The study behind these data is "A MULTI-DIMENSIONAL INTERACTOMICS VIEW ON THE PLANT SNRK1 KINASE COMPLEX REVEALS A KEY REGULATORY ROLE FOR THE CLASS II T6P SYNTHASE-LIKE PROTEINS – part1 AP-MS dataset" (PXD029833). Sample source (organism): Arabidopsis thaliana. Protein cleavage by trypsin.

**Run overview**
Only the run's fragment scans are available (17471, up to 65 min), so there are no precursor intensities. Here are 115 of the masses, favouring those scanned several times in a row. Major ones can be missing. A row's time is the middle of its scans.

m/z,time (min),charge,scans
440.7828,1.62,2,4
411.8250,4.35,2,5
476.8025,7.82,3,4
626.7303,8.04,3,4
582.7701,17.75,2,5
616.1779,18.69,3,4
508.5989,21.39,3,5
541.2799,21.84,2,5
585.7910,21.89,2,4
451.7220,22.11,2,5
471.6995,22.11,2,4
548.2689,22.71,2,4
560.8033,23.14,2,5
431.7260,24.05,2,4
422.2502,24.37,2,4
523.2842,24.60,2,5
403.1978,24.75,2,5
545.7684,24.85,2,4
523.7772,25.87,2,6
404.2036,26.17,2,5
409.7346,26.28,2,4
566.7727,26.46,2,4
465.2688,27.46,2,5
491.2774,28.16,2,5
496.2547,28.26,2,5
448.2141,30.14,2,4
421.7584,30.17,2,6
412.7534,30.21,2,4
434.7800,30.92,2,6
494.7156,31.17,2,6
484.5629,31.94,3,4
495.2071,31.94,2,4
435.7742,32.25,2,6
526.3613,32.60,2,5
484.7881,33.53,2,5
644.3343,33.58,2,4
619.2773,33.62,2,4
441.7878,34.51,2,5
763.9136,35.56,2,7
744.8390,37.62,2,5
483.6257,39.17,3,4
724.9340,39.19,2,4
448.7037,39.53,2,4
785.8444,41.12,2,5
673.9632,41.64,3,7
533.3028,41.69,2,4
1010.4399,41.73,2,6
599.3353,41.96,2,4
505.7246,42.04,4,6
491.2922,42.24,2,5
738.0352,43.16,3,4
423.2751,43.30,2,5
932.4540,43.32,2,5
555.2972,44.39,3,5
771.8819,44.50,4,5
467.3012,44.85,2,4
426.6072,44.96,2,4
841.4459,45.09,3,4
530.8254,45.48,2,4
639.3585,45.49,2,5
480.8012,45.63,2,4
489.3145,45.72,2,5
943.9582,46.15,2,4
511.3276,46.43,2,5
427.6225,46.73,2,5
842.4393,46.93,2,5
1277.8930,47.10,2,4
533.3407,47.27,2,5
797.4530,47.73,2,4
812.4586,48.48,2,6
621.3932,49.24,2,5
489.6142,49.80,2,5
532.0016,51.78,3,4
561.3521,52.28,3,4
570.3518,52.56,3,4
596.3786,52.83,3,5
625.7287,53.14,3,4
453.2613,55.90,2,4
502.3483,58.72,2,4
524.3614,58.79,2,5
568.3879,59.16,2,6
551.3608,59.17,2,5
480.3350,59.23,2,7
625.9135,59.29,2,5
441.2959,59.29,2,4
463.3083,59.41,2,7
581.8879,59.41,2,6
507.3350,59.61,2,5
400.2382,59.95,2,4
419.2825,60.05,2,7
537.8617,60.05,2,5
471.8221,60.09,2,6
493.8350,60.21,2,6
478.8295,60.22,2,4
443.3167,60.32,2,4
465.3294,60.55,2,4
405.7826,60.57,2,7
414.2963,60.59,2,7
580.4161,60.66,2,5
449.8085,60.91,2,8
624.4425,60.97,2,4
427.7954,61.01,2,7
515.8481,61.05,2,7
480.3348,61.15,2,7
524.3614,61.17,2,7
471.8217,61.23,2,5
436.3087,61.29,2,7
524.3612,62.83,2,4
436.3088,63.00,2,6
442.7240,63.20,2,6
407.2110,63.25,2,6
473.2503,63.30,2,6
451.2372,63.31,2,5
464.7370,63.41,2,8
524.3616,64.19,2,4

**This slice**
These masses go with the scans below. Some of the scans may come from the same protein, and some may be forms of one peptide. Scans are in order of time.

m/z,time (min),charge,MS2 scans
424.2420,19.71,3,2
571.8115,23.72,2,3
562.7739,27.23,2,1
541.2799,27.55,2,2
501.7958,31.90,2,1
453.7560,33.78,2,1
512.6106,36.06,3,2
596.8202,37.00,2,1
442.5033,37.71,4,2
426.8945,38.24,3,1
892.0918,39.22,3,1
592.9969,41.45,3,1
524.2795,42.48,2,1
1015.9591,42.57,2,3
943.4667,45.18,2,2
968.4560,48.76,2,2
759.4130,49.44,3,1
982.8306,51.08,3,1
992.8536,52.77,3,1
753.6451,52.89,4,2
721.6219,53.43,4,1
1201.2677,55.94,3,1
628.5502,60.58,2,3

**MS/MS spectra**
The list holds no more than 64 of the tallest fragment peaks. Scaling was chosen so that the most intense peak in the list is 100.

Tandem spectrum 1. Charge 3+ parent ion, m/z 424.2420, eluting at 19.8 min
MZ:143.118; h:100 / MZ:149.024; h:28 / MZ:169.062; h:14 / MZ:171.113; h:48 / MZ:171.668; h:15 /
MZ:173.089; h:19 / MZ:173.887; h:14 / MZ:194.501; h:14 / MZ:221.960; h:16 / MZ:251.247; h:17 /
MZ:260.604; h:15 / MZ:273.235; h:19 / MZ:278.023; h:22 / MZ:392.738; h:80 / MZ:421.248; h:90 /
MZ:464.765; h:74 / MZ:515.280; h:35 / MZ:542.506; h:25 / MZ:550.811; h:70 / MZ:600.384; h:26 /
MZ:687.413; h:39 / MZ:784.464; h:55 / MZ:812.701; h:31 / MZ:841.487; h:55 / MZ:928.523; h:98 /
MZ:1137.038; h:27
Rank 1: AVATSGPSSRPLK
Certainty: 99%
Protein: Low temperature viability protein (C24_LOCUS15236, A0A5S9XJE9)
Fragment matches: 143.118 -> a2+, 171.113 -> b2+, 392.738 -> y7++, 421.248 -> y8++, 464.765 -> y9++, 550.811 -> y11++, 600.384 -> y5+, 687.413 -> y6+, 784.464 -> y7+, 841.487 -> y8+, 928.523 -> y9+

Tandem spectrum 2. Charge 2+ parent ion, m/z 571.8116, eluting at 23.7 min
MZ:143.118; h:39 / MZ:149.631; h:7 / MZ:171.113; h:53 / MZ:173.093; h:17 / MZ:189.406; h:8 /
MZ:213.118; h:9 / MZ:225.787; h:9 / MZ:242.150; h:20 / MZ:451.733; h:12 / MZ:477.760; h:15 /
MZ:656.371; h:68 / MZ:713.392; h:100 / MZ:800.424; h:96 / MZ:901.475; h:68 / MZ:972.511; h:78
Relative to scan 1, this peptide measures about 128.10 Da lighter. The peaks in common include scan 1's b2+. Shifted by that mass: scan 1's y7+ to 656.371 (y6+ here), y8+ to 713.392 (y7+ here), y9+ to 800.424 (y8+ here).
Rank 1: AVATSGPSSRPL
Certainty: 90%
Protein: Low temperature viability protein (C24_LOCUS15236, A0A5S9XJE9)
Fragment matches: 143.118 -> a2+, 171.113 -> b2+, 173.093 -> int AT, 242.150 -> b3+, 477.760 -> y10-H2O++, 656.371 -> y6+, 713.392 -> y7+, 800.424 -> y8+, 901.475 -> y9+, 972.511 -> y10+

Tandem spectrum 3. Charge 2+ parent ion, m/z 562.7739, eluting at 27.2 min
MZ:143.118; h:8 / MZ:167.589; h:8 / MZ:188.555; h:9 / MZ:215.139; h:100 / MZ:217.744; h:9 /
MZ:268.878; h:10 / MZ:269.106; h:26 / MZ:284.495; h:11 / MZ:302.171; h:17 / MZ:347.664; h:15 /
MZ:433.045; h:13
Rank 1: MHPAESVASPV
Certainty: 75%
Close rivals: other - 25%
Protein: SNF1-related protein kinase catalytic subunit alpha KIN10 (KIN10, Q38997), if the peptide is right
Fragment matches: 215.139 -> y2+, 269.106 -> b2+, 302.171 -> y3+

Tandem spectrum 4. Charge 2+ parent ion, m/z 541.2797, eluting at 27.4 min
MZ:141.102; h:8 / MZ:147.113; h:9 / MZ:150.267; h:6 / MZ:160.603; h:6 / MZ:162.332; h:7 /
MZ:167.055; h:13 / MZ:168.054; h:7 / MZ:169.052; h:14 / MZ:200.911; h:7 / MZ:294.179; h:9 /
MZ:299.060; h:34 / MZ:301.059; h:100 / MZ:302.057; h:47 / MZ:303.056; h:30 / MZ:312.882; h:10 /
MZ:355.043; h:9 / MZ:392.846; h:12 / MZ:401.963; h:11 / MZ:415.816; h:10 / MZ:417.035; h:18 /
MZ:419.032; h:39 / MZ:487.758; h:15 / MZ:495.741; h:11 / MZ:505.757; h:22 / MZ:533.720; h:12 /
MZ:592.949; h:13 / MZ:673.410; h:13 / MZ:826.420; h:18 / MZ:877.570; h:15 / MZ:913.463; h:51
Rank 1: APSSSSGLTFK
Certainty: 99%
Protein: COP9 signalosome complex subunit 6a (CSN6A, Q8W206) (or a close relative)
Fragment matches: 141.102 -> a2+, 147.113 -> y1+, 294.179 -> y2+, 505.757 -> y10++, 826.420 -> y8+, 913.463 -> y9+

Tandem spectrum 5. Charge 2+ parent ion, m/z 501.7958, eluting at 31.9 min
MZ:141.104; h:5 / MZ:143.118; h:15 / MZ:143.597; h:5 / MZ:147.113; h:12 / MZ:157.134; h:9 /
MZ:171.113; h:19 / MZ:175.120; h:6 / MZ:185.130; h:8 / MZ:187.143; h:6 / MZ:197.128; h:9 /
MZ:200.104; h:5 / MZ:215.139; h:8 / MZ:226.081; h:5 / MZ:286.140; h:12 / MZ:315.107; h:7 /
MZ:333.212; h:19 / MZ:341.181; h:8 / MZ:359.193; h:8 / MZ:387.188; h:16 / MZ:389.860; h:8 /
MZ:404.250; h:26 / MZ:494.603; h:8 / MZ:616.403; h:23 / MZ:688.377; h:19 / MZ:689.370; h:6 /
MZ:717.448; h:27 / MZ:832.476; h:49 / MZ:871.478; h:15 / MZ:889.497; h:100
Rank 1: LGDTIVASVK
Certainty: 99%
Protein: Large ribosomal subunit protein uL14mz (HLP, Q93Z17)
Fragment matches: 143.118 -> a2+, 147.113 -> y1+, 171.113 -> b2+, 187.143 -> int TI-CO, 197.128 -> int TI-H2O, 215.139 -> int TI, 286.140 -> b3+, 333.212 -> y3+, 359.193 -> a4+, 387.188 -> b4+, 404.250 -> y4+, 616.403 -> y6+, 717.448 -> y7+, 832.476 -> y8+, 889.497 -> y9+

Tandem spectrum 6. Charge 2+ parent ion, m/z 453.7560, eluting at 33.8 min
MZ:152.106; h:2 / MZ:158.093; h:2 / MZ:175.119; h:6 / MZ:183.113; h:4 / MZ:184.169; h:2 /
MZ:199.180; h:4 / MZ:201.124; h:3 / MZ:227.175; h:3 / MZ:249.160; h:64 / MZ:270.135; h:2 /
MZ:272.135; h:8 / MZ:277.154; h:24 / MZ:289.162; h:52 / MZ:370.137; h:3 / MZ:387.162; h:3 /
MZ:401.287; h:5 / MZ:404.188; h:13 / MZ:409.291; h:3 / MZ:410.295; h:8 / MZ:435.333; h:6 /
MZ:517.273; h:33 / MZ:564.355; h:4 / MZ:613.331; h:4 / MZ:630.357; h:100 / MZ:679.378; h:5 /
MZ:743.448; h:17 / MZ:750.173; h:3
Rank 1: YLILDNR
Certainty: 50%
Close rivals: YLLLDNR - 50%
Protein: SNF1-related protein kinase catalytic subunit alpha KIN10 (KIN10, Q38997) (or a close relative)
Fragment matches for the leading candidate: 158.093 -> y1-NH3+, 175.119 -> y1+, 199.180 -> int LI-CO, 227.175 -> int LI, 249.160 -> a2+, 272.135 -> y2-NH3+, 277.154 -> b2+, 289.162 -> y2+, 387.162 -> y3-NH3+, 404.188 -> y3+, 517.273 -> y4+, 613.331 -> y5-NH3+, 630.357 -> y5+

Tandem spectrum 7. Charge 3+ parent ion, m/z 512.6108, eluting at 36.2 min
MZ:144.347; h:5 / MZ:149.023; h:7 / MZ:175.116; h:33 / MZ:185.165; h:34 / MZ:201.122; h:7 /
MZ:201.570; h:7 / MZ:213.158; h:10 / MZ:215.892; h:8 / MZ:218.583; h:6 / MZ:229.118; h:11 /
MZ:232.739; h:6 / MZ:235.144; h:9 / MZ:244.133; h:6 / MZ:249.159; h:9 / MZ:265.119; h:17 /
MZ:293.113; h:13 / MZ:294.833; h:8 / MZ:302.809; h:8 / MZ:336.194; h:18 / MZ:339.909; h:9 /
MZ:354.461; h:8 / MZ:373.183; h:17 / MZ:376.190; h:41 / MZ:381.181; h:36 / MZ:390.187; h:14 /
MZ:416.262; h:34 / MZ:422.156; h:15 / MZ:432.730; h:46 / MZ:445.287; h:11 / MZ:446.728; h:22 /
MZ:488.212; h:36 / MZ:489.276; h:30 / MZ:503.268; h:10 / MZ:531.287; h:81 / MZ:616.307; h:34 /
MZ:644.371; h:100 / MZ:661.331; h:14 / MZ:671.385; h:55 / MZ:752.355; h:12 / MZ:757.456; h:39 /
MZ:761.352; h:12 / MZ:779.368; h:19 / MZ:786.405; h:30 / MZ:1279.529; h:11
Rank 1: TRDDKYLLDLQR
Certainty: 99%
Protein: SNF1-related protein kinase catalytic subunit alpha KIN10 (KIN10, Q38997)
Fragment matches: 175.116 -> y1+, 201.122 -> int LD-CO, 229.118 -> int LD, 373.183 -> b3+, 381.181 -> b6-H2O++, 390.187 -> b6++, 416.262 -> y3+, 446.728 -> b7++, 488.212 -> b4+, 503.268 -> b8++, 531.287 -> y4+, 616.307 -> b5+, 644.371 -> y5+, 757.456 -> y6+, 761.352 -> b6-H2O+, 779.368 -> b6+

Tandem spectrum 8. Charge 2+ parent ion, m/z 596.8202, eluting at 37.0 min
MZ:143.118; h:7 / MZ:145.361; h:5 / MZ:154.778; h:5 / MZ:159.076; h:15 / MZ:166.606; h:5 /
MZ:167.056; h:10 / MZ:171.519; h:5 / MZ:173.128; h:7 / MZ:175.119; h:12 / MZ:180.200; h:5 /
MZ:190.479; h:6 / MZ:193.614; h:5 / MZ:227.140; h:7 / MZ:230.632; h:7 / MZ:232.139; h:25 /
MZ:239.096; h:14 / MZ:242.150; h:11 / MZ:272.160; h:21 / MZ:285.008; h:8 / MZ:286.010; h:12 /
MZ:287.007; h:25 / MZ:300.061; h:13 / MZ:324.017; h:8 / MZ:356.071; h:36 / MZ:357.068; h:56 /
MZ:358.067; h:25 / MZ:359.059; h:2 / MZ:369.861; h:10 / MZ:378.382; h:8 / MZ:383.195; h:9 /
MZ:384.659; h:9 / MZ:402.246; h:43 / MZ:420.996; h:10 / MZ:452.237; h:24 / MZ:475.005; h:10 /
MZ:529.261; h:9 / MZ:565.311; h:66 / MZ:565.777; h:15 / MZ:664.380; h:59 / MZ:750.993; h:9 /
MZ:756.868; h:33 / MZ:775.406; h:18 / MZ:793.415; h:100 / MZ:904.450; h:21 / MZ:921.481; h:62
Rank 1: TGLQEVYGIGR
Certainty: 99%
Protein: Small ribosomal subunit protein uS13m (RPS13, Q9CA19)
Fragment matches: 159.076 -> b2+, 175.119 -> y1+, 232.139 -> y2+, 242.150 -> int LQ, 272.160 -> b3+, 383.195 -> b4-NH3+, 402.246 -> y4+, 452.237 -> y8-H2O++, 529.261 -> b5+, 565.311 -> y5+, 664.380 -> y6+, 775.406 -> y7-H2O+, 793.415 -> y7+, 904.450 -> y8-NH3+, 921.481 -> y8+

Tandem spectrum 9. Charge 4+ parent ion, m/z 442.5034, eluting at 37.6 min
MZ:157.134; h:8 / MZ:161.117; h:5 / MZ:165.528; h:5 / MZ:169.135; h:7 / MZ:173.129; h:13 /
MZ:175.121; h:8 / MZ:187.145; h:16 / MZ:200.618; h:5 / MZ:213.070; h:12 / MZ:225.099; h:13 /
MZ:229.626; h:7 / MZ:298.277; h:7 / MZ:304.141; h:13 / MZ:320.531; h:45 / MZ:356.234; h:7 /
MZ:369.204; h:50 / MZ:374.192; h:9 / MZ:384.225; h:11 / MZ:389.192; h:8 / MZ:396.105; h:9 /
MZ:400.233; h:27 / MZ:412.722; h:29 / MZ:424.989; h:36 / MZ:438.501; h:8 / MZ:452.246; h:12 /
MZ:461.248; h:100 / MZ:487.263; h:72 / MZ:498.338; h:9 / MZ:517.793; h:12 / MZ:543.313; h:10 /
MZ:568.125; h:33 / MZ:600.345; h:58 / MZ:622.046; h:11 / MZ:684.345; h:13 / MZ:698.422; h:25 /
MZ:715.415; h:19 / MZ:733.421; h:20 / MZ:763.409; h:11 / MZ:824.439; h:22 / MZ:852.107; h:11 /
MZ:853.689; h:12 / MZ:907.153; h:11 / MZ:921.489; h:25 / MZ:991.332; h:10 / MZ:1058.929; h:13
Rank 1: IKGGIYTLPSHLSPGAR
Certainty: 99%
Protein: SNF1-related protein kinase catalytic subunit alpha KIN10 (KIN10, Q38997)
Fragment matches: 175.121 -> y1+, 200.618 -> y4++, 225.099 -> int SH, 356.234 -> b4+, 369.204 -> y7++, 400.233 -> y4+, 412.722 -> y8++, 452.246 -> y9-H2O++, 461.248 -> y9++, 487.263 -> y5+, 517.793 -> y10++, 600.345 -> y6+, 715.415 -> b7-H2O+, 733.421 -> b7+, 763.409 -> y15++, 824.439 -> y8+, 921.489 -> y9+

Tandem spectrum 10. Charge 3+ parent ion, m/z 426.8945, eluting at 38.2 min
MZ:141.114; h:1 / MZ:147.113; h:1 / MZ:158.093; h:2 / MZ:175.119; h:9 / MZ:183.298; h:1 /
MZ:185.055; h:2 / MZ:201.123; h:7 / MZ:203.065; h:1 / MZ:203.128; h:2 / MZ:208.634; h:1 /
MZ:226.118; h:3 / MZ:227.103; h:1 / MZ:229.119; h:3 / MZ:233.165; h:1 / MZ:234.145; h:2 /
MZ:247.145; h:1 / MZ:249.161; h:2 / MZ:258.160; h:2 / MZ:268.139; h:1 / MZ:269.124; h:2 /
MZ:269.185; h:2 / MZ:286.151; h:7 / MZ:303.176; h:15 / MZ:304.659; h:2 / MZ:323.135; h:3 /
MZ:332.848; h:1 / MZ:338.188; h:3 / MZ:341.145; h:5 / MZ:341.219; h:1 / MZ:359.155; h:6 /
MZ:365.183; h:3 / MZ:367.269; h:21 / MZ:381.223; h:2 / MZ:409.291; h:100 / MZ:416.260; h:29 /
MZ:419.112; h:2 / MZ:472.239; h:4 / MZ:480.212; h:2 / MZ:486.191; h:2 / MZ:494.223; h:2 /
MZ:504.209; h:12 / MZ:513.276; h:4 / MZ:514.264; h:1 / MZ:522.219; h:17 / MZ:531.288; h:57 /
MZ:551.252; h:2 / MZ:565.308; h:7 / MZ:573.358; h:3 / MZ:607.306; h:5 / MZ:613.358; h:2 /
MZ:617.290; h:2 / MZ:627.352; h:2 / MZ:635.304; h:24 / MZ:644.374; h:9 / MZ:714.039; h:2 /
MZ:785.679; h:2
Relative to scan 7, this peptide measures about 257.15 Da lighter. The peaks in common include that scan's y1+, y3+, y4+ and y5+. Moved by the same mass: that scan's b5+ to 359.155 (b3+ here), b6+ to 522.219 (b4+ here).
Rank 1: DDKYLLDLQR
Certainty: 98%
Protein: SNF1-related protein kinase catalytic subunit alpha KIN10 (KIN10, Q38997)
Fragment matches: 158.093 -> y1-NH3+, 175.119 -> y1+, 201.123 -> int LD-CO, 203.065 -> a2+, 208.634 -> y3++, 229.119 -> int LD, 286.151 -> y2-NH3+, 303.176 -> y2+, 341.145 -> b3-H2O+, 359.155 -> b3+, 416.260 -> y3+, 494.223 -> a4+, 504.209 -> b4-H2O+, 513.276 -> y4-H2O+, 514.264 -> y4-NH3+, 522.219 -> b4+, 531.288 -> y4+, 607.306 -> a5+, 617.290 -> b5-H2O+, 627.352 -> y5-NH3+, 635.304 -> b5+, 644.374 -> y5+

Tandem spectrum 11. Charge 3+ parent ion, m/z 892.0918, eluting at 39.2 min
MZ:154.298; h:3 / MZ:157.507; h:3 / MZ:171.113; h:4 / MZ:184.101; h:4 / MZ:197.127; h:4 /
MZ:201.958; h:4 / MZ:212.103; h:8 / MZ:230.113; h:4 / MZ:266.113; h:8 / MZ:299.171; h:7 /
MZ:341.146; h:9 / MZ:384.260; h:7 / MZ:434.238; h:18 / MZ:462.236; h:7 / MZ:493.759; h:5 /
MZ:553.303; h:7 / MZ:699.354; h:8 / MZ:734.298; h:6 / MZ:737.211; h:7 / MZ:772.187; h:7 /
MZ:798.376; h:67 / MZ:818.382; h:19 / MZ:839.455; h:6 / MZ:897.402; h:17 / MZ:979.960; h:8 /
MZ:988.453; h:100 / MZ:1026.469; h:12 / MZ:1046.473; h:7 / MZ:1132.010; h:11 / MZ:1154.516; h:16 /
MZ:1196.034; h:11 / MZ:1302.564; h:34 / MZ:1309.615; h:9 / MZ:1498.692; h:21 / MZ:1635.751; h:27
Rank 1: LGLGATADPNEPTQYDDVYTSYRK
Certainty: 90%
Protein: SUPPRESSOR-OF-WHITE-APRICOT/SURP RNA-binding domain containing protein 1 (SWAP1, O49570)
Fragment matches: 171.113 -> b2+, 212.103 -> int PN, 230.113 -> int TQ, 299.171 -> int GLGA, 341.146 -> int PNE, 553.303 -> y4+, 699.354 -> b8+, 818.382 -> y13++, 979.960 -> y16-NH3++, 988.453 -> y16++, 1132.010 -> y19++, 1196.034 -> y21++, 1309.615 -> y10+, 1635.751 -> y13+

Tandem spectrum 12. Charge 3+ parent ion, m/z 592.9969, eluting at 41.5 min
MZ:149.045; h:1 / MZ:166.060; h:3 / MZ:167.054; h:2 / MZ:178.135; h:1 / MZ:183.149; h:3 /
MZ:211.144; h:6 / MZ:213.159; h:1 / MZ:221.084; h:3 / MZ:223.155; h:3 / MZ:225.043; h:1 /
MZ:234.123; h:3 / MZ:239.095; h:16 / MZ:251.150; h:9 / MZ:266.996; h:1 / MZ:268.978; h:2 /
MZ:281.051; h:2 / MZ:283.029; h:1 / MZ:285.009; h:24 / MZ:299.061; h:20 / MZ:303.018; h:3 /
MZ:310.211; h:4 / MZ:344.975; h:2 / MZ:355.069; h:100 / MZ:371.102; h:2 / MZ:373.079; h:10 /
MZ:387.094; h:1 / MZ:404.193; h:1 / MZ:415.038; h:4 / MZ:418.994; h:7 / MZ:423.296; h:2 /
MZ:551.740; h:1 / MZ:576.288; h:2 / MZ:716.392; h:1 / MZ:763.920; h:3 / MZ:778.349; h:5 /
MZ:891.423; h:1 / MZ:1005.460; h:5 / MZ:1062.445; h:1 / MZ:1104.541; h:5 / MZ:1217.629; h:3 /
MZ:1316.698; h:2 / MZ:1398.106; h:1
Rank 1: LHPLVIVNISDHYTR
Certainty: 90%
Protein: COP9 signalosome complex subunit 6a (CSN6A, Q8W206)
Fragment matches: 223.155 -> a2+, 251.150 -> b2+, 576.288 -> y4+, 763.920 -> y13++, 778.349 -> y6+, 891.423 -> y7+, 1005.460 -> y8+, 1104.541 -> y9+, 1217.629 -> y10+, 1316.698 -> y11+

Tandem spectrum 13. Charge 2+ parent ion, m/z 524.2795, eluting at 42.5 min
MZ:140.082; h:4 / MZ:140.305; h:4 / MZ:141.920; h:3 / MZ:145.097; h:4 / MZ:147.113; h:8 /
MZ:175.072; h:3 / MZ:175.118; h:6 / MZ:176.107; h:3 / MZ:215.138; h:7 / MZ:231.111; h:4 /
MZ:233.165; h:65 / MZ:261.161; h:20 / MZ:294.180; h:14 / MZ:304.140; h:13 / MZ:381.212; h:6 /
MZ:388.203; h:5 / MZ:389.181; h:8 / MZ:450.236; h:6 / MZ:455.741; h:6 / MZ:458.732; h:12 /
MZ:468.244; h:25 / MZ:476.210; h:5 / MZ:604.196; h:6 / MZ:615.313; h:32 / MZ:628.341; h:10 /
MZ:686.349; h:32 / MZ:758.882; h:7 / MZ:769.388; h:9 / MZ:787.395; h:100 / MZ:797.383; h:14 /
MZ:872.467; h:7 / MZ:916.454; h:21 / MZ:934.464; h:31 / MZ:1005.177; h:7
Rank 1: LFTAFSSFK
Certainty: 99%
Protein: FCS-Like Zinc finger 8 (FLZ8, Q8L471)
Fragment matches: 147.113 -> y1+, 175.072 -> int SS, 233.165 -> a2+, 261.161 -> b2+, 294.180 -> y2+, 381.212 -> y3+, 450.236 -> y4-H2O+, 458.732 -> y8-H2O++, 468.244 -> y4+, 615.313 -> y5+, 686.349 -> y6+, 769.388 -> y7-H2O+, 787.395 -> y7+, 916.454 -> y8-H2O+, 934.464 -> y8+

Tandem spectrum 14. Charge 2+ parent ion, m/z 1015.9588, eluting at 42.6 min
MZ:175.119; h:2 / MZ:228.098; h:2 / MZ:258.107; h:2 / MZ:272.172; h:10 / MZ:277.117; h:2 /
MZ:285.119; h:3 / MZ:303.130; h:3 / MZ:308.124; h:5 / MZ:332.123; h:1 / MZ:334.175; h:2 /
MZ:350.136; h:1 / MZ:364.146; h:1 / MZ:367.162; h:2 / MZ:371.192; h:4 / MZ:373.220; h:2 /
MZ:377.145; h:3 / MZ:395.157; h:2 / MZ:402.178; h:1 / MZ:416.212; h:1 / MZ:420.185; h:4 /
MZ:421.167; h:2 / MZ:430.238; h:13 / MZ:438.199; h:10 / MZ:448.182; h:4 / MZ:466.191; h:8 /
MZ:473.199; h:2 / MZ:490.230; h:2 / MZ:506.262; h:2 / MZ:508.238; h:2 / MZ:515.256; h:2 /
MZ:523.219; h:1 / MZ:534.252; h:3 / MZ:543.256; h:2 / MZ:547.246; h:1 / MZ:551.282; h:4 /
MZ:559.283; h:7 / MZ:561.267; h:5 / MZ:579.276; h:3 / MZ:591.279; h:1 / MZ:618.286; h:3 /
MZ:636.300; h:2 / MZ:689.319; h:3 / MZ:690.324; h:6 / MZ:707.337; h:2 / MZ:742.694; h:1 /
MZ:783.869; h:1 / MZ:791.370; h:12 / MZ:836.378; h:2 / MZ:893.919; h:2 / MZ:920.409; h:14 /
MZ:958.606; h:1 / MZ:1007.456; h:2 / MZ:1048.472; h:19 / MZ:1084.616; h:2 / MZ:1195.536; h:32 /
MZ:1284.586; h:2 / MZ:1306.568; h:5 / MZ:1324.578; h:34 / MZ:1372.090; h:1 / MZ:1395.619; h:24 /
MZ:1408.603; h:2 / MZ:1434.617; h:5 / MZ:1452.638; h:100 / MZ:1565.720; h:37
Rank 1: ASSGYLGAEFQETMEGTPR
Certainty: 99%
Protein: SNF1-related protein kinase catalytic subunit alpha KIN10 (KIN10, Q38997)
Fragment matches: 175.119 -> y1+, 228.098 -> b3-H2O+, 258.107 -> int QE, 272.172 -> y2+, 277.117 -> int EF, 285.119 -> b4-H2O+, 303.130 -> b4+, 308.124 -> int SGY, 334.175 -> int GYL, 371.192 -> int LGAE, 373.220 -> y3+, 395.157 -> int SSGY, 430.238 -> y4+, 438.199 -> a5+, 448.182 -> b5-H2O+, 466.191 -> b5+, 551.282 -> a6+, 559.283 -> y5+, 561.267 -> b6-H2O+, 579.276 -> b6+, 618.286 -> b7-H2O+, 636.300 -> b7+, 689.319 -> b8-H2O+, 690.324 -> y6+, 707.337 -> b8+, 791.370 -> y7+, 836.378 -> b9+, 920.409 -> y8+, 1007.456 -> parent-NH3++, 1048.472 -> y9+, 1195.536 -> y10+, 1306.568 -> y11-H2O+, 1324.578 -> y11+, 1395.619 -> y12+, 1434.617 -> y13-H2O+, 1452.638 -> y13+, 1565.720 -> y14+

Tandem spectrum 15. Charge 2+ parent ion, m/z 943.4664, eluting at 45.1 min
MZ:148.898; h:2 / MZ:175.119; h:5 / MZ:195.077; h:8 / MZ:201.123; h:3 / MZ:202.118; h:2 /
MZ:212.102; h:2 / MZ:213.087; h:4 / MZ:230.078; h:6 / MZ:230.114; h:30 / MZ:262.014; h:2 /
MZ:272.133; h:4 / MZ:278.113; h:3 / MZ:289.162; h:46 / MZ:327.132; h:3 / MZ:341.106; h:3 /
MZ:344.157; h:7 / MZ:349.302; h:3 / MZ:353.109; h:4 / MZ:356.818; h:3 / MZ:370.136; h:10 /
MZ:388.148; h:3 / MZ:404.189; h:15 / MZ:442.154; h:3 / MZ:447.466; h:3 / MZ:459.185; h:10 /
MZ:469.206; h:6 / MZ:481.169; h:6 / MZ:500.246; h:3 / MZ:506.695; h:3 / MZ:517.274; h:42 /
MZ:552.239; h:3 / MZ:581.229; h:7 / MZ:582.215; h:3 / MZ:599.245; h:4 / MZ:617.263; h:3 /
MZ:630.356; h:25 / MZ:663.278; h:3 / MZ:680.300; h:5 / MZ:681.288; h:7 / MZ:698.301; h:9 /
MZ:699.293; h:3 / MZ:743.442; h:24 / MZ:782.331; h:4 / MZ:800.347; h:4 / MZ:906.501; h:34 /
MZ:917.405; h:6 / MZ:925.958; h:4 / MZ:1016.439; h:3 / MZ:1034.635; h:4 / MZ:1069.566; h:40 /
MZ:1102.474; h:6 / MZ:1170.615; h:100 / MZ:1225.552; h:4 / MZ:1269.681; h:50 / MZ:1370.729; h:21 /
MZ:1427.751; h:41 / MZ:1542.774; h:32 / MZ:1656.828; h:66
Rank 1: TQNDGTVTYYLILDNR
Certainty: 99%
Protein: SNF1-related protein kinase catalytic subunit alpha KIN10 (KIN10, Q38997)
Fragment matches: 175.119 -> y1+, 201.123 -> int TV, 202.118 -> a2+, 212.102 -> b2-H2O+, 213.087 -> b2-NH3+, 230.078 -> int ND, 230.114 -> b2+, 272.133 -> y2-NH3+, 289.162 -> y2+, 327.132 -> b3-NH3+, 344.157 -> b3+, 388.148 -> int NDGT, 404.189 -> y3+, 442.154 -> b4-NH3+, 459.185 -> b4+, 500.246 -> y4-NH3+, 517.274 -> y4+, 599.245 -> b6-H2O+, 630.356 -> y5+, 699.293 -> b7-NH3+, 743.442 -> y6+, 800.347 -> b8-NH3+, 906.501 -> y7+, 1069.566 -> y8+, 1170.615 -> y9+, 1269.681 -> y10+, 1370.729 -> y11+, 1427.751 -> y12+, 1542.774 -> y13+, 1656.828 -> y14+

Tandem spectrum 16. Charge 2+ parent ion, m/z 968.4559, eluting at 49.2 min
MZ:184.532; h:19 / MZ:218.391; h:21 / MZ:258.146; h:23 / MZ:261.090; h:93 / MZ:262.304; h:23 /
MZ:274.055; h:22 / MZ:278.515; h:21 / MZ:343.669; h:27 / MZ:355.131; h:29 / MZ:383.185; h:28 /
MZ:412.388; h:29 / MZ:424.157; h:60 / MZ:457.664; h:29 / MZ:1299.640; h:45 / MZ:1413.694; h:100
Rank 1: MEYVNSGELFDYIVEK
Certainty: 90%
Protein: SNF1-related protein kinase catalytic subunit alpha KIN10 (KIN10, Q38997)
Fragment matches: 258.146 -> y2-H2O+, 261.090 -> b2+, 424.157 -> b3+, 1299.640 -> y11+, 1413.694 -> y12+

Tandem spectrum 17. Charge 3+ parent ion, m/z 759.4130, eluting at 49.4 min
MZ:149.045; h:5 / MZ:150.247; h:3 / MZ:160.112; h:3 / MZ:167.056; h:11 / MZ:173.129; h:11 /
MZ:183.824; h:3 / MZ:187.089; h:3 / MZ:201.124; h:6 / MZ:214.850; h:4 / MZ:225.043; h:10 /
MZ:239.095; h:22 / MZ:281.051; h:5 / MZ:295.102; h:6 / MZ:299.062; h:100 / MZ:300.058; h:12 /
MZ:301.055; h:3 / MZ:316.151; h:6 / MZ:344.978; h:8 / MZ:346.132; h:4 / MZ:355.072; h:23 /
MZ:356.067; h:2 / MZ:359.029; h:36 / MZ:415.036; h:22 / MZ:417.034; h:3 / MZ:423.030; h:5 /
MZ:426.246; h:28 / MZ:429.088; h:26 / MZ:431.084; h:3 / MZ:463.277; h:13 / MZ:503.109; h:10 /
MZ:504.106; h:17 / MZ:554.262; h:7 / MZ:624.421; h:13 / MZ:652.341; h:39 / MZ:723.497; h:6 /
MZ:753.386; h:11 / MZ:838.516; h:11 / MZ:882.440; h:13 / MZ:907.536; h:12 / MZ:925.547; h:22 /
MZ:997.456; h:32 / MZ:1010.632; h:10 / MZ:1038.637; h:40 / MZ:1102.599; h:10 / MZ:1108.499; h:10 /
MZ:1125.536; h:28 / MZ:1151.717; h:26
Rank 1: RIGLAIVDSLIQDETPEPGPR
Certainty: 99%
Protein: FCS-Like Zinc finger 8 (FLZ8, Q8L471)
Fragment matches: 173.129 -> int SL-CO, 201.124 -> int SL, 316.151 -> int DSL, 426.246 -> y4+, 463.277 -> b9++, 554.262 -> y10-H2O++, 624.421 -> b6+, 652.341 -> y6+, 723.497 -> b7+, 753.386 -> y7+, 838.516 -> b8+, 882.440 -> y8+, 907.536 -> b9-H2O+, 925.547 -> b9+, 997.456 -> y9+, 1010.632 -> a10+, 1038.637 -> b10+, 1108.499 -> y10-NH3+, 1125.536 -> y10+, 1151.717 -> b11+

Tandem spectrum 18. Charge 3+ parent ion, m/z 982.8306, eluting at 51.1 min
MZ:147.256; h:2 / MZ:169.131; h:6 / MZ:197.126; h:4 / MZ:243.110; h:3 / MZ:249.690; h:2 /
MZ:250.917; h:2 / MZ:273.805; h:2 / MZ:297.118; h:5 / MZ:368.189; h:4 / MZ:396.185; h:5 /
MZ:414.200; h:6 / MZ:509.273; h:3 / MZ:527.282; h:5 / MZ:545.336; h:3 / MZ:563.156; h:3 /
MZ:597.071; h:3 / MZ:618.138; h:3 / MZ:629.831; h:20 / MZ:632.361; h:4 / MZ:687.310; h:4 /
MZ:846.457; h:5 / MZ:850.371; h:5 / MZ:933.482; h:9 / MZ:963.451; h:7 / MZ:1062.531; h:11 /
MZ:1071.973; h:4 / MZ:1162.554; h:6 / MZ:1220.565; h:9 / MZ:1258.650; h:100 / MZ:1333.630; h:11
Rank 1: unknown

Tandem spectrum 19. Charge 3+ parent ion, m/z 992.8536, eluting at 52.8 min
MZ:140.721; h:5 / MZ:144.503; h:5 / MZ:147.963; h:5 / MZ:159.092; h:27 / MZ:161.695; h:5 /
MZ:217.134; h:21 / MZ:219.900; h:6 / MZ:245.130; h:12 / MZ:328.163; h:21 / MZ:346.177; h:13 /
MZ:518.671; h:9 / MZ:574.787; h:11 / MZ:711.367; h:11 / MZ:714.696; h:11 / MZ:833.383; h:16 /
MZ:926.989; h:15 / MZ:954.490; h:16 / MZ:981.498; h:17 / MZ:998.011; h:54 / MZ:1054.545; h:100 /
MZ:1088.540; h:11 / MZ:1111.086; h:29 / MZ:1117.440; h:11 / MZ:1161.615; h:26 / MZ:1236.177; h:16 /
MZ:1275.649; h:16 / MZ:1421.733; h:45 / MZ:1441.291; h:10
Rank 1: (-17.03)-QLWPFTIISGTAEKPMIVVEYKGEEK
Certainty: 90%
Protein: Heat shock 70 kDa protein 2 (HSP70-2, P22954)
Fragment matches: 159.092 -> imm. W, 217.134 -> int PF-CO, 245.130 -> int PF, 328.163 -> int PFT-H2O, 346.177 -> int PFT, 711.367 -> y12++, 954.490 -> y17++, 981.498 -> y8+, 998.011 -> y18++, 1054.545 -> y19++, 1111.086 -> y20++, 1161.615 -> y21++, 1421.733 -> y12+

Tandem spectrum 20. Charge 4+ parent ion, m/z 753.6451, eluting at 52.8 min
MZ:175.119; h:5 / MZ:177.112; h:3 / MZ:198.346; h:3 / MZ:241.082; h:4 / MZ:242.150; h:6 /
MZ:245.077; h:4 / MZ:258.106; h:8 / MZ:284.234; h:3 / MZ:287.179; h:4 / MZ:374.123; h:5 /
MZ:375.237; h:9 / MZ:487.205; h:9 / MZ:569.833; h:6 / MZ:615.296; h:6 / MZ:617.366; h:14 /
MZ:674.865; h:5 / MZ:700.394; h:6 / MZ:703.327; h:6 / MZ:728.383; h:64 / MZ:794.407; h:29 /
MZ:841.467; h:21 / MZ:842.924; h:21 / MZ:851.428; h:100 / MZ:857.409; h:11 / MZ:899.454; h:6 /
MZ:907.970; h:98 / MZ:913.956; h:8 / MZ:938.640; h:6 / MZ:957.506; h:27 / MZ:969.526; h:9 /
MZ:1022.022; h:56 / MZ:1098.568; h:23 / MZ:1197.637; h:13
Rank 1: KIDEEILQEVINMGFDRNHLIESLR
Certainty: 90%
Protein: SNF1-related protein kinase catalytic subunit alpha KIN10 (KIN10, Q38997)
Fragment matches: 175.119 -> y1+, 242.150 -> int LQ, 245.077 -> int DE, 258.106 -> int QE, 374.123 -> int DEE, 375.237 -> y3+, 487.205 -> int IDEE, 615.296 -> b5+, 617.366 -> y5+, 728.383 -> b6+, 794.407 -> y13++, 841.467 -> b7+, 851.428 -> y14++, 899.454 -> y15-NH3++, 907.970 -> y15++, 957.506 -> y16++, 969.526 -> b8+, 1022.022 -> y17++, 1098.568 -> b9+, 1197.637 -> b10+

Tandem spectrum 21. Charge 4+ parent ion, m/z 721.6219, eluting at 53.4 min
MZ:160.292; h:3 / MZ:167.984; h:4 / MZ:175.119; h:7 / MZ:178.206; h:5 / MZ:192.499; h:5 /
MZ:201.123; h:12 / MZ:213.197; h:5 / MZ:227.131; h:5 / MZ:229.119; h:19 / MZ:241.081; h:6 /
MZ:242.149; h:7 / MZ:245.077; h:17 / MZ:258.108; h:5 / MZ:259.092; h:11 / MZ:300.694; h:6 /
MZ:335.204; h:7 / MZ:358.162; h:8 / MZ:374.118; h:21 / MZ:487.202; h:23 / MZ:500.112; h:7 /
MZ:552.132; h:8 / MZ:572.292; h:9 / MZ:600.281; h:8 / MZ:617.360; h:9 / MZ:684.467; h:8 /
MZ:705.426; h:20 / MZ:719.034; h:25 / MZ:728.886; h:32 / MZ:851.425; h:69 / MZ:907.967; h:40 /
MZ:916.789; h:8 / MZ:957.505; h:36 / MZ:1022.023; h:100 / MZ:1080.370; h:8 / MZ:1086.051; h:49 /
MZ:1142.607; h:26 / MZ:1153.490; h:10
Relative to scan 20, this peptide measures about 128.09 Da lighter. The peaks in common include scan 20's y1+, y5+, y14++, y15++, y16++ and y17++. Moved by the same mass: scan 20's b5+ to 487.202 (b4+ here), b6+ to 600.281 (b5+ here).
Rank 1: IDEEILQEVINMGFDRNHLIESLR
Certainty: 99%
Protein: SNF1-related protein kinase catalytic subunit alpha KIN10 (KIN10, Q38997)
Fragment matches: 175.119 -> y1+, 201.123 -> a2+, 229.119 -> b2+, 241.081 -> int EE-H2O, 242.149 -> int LQ, 245.077 -> int DE, 258.108 -> int QE, 259.092 -> int EE, 358.162 -> b3+, 374.118 -> int DEE, 487.202 -> b4+, 572.292 -> a5+, 600.281 -> b5+, 617.360 -> y5+, 728.886 -> y12++, 851.425 -> y14++, 907.967 -> y15++, 957.505 -> y16++, 1022.023 -> y17++, 1086.051 -> y18++

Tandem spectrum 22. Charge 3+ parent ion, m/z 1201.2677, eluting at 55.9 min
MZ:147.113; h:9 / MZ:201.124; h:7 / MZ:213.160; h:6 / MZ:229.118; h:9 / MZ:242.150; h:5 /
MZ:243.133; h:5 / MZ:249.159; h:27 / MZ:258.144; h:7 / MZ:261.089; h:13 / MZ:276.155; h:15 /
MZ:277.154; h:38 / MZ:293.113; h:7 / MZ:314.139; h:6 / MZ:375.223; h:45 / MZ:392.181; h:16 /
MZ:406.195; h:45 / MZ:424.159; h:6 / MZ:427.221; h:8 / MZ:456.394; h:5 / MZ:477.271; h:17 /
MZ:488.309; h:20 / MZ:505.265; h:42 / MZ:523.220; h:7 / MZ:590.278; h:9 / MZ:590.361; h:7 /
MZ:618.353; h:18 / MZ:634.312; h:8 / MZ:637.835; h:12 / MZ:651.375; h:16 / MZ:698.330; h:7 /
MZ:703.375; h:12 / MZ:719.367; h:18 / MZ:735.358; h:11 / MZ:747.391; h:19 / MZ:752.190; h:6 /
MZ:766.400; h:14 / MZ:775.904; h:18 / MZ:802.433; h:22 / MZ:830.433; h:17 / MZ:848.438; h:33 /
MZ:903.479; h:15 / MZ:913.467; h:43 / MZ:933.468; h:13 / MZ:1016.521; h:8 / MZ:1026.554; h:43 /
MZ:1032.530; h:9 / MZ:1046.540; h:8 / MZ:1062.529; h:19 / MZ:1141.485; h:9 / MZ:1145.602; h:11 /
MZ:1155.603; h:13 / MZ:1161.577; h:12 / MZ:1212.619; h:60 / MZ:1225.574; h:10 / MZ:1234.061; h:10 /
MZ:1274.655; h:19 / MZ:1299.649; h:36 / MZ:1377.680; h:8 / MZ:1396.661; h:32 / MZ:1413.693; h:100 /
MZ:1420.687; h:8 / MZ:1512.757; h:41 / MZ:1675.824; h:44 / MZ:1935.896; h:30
Rank 1: LYEVIETPTDIYLVM(+15.99)EYVNSGELFDYIVEK with an M+1 precursor
Certainty: 90%
Protein: SNF1-related protein kinase catalytic subunit alpha KIN10 (KIN10, Q38997)
Fragment matches: 147.113 -> y1+, 201.124 -> int EV-CO, 213.160 -> int VI, 229.118 -> int EV, 243.133 -> int IE, 249.159 -> a2+, 258.144 -> y2-H2O+, 276.155 -> y2+, 277.154 -> b2+, 293.113 -> int YE, 375.223 -> y3+, 392.181 -> int YEV, 406.195 -> b3+, 427.221 -> int PTDI, 477.271 -> a4+, 488.309 -> y4+, 505.265 -> b4+, 618.353 -> b5+, 651.375 -> y5+, 747.391 -> b6+, 766.400 -> y6+, 830.433 -> b7-H2O+, 848.438 -> b7+, 913.467 -> y7+, 1026.554 -> y8+, 1046.540 -> b9+, 1155.603 -> y9+, 1161.577 -> b10+, 1212.619 -> y10+, 1274.655 -> b11+, 1299.649 -> y11+, 1396.661 -> y12-NH3+, 1413.693 -> y12+, 1512.757 -> y13+, 1675.824 -> y14+

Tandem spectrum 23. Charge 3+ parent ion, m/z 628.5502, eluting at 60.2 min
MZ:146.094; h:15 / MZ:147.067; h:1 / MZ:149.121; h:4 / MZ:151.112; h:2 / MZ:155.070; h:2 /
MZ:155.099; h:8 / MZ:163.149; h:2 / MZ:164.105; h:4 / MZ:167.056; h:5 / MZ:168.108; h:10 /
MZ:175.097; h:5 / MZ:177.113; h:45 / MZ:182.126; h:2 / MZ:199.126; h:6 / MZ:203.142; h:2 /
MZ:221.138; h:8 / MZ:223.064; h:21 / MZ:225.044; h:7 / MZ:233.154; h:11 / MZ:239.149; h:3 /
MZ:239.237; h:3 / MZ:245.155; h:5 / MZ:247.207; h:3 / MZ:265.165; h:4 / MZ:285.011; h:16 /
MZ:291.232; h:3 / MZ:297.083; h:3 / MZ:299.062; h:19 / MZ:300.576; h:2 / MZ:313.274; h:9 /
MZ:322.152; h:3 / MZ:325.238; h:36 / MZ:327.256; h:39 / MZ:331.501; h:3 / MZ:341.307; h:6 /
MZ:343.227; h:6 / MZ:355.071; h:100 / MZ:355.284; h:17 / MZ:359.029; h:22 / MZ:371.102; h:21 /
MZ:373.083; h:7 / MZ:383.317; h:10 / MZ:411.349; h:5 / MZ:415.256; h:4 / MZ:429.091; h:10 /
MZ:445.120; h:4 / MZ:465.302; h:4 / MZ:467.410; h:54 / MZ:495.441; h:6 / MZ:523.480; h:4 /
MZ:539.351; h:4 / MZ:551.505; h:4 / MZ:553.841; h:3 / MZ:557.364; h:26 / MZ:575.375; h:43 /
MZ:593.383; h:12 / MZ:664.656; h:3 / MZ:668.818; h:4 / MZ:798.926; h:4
Rank 1: unknown

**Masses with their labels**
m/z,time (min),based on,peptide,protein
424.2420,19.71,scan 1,AVATSGPSSRPLK,Low temperature viability protein (A0A5S9XJE9)
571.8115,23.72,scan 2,AVATSGPSSRPL,Low temperature viability protein (A0A5S9XJE9)
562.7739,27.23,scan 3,MHPAESVASPV (uncertain),"KIN10, if the peptide is right"
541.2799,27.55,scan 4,APSSSSGLTFK,CSN6A (or a close relative)
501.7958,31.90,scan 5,LGDTIVASVK,HLP
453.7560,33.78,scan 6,YLILDNR (I or L uncertain),KIN10 (or a close relative)
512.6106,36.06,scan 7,TRDDKYLLDLQR,KIN10
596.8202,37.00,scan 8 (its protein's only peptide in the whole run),TGLQEVYGIGR,RPS13 (rests on one peptide)
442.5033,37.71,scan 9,IKGGIYTLPSHLSPGAR,KIN10
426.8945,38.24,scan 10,DDKYLLDLQR,KIN10
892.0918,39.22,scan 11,LGLGATADPNEPTQYDDVYTSYRK,SWAP1
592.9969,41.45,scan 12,LHPLVIVNISDHYTR,CSN6A
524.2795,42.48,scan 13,LFTAFSSFK,FLZ8
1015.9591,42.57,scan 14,ASSGYLGAEFQETMEGTPR,KIN10
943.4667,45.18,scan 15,TQNDGTVTYYLILDNR,KIN10
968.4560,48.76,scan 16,MEYVNSGELFDYIVEK,KIN10
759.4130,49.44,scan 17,RIGLAIVDSLIQDETPEPGPR,FLZ8
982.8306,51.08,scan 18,unassigned,-
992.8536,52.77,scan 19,(-17.03)-QLWPFTIISGTAEKPMIVVEYKGEEK,HSP70-2
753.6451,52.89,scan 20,KIDEEILQEVINMGFDRNHLIESLR,KIN10
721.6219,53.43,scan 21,IDEEILQEVINMGFDRNHLIESLR,KIN10
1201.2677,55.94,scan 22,LYEVIETPTDIYLVM(+15.99)EYVNSGELFDYIVEK with an M+1 precursor,KIN10
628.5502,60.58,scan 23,unassigned,-

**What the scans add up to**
- Scans 1 and 2: 2 peptides of Low temperature viability protein (C24_LOCUS15236, A0A5S9XJE9). These scans cover residues 493-505 of its 505 residues.
- Scans 4 and 12: 2 peptides of COP9 signalosome complex subunit 6a (CSN6A, Q8W206). These scans cover residues 2-27 of its 317 residues. 1 of the peptides could also come from a close relative.
- Scans 6, 7, 9, 10, 14, 15, 16, 20, 21 and 22: 10 peptides of SNF1-related protein kinase catalytic subunit alpha KIN10 (KIN10, Q38997). These scans cover residues 82-111, 229-245, 292-316, 319-334, 337-355 and 479-490 of its 512 residues. 1 of the peptides could also come from a close relative. Scan 3 may belong here too.
- Scans 13 and 17: 2 peptides of FCS-Like Zinc finger 8 (FLZ8, Q8L471). These scans cover residues 33-41 and 88-108 of its 267 residues.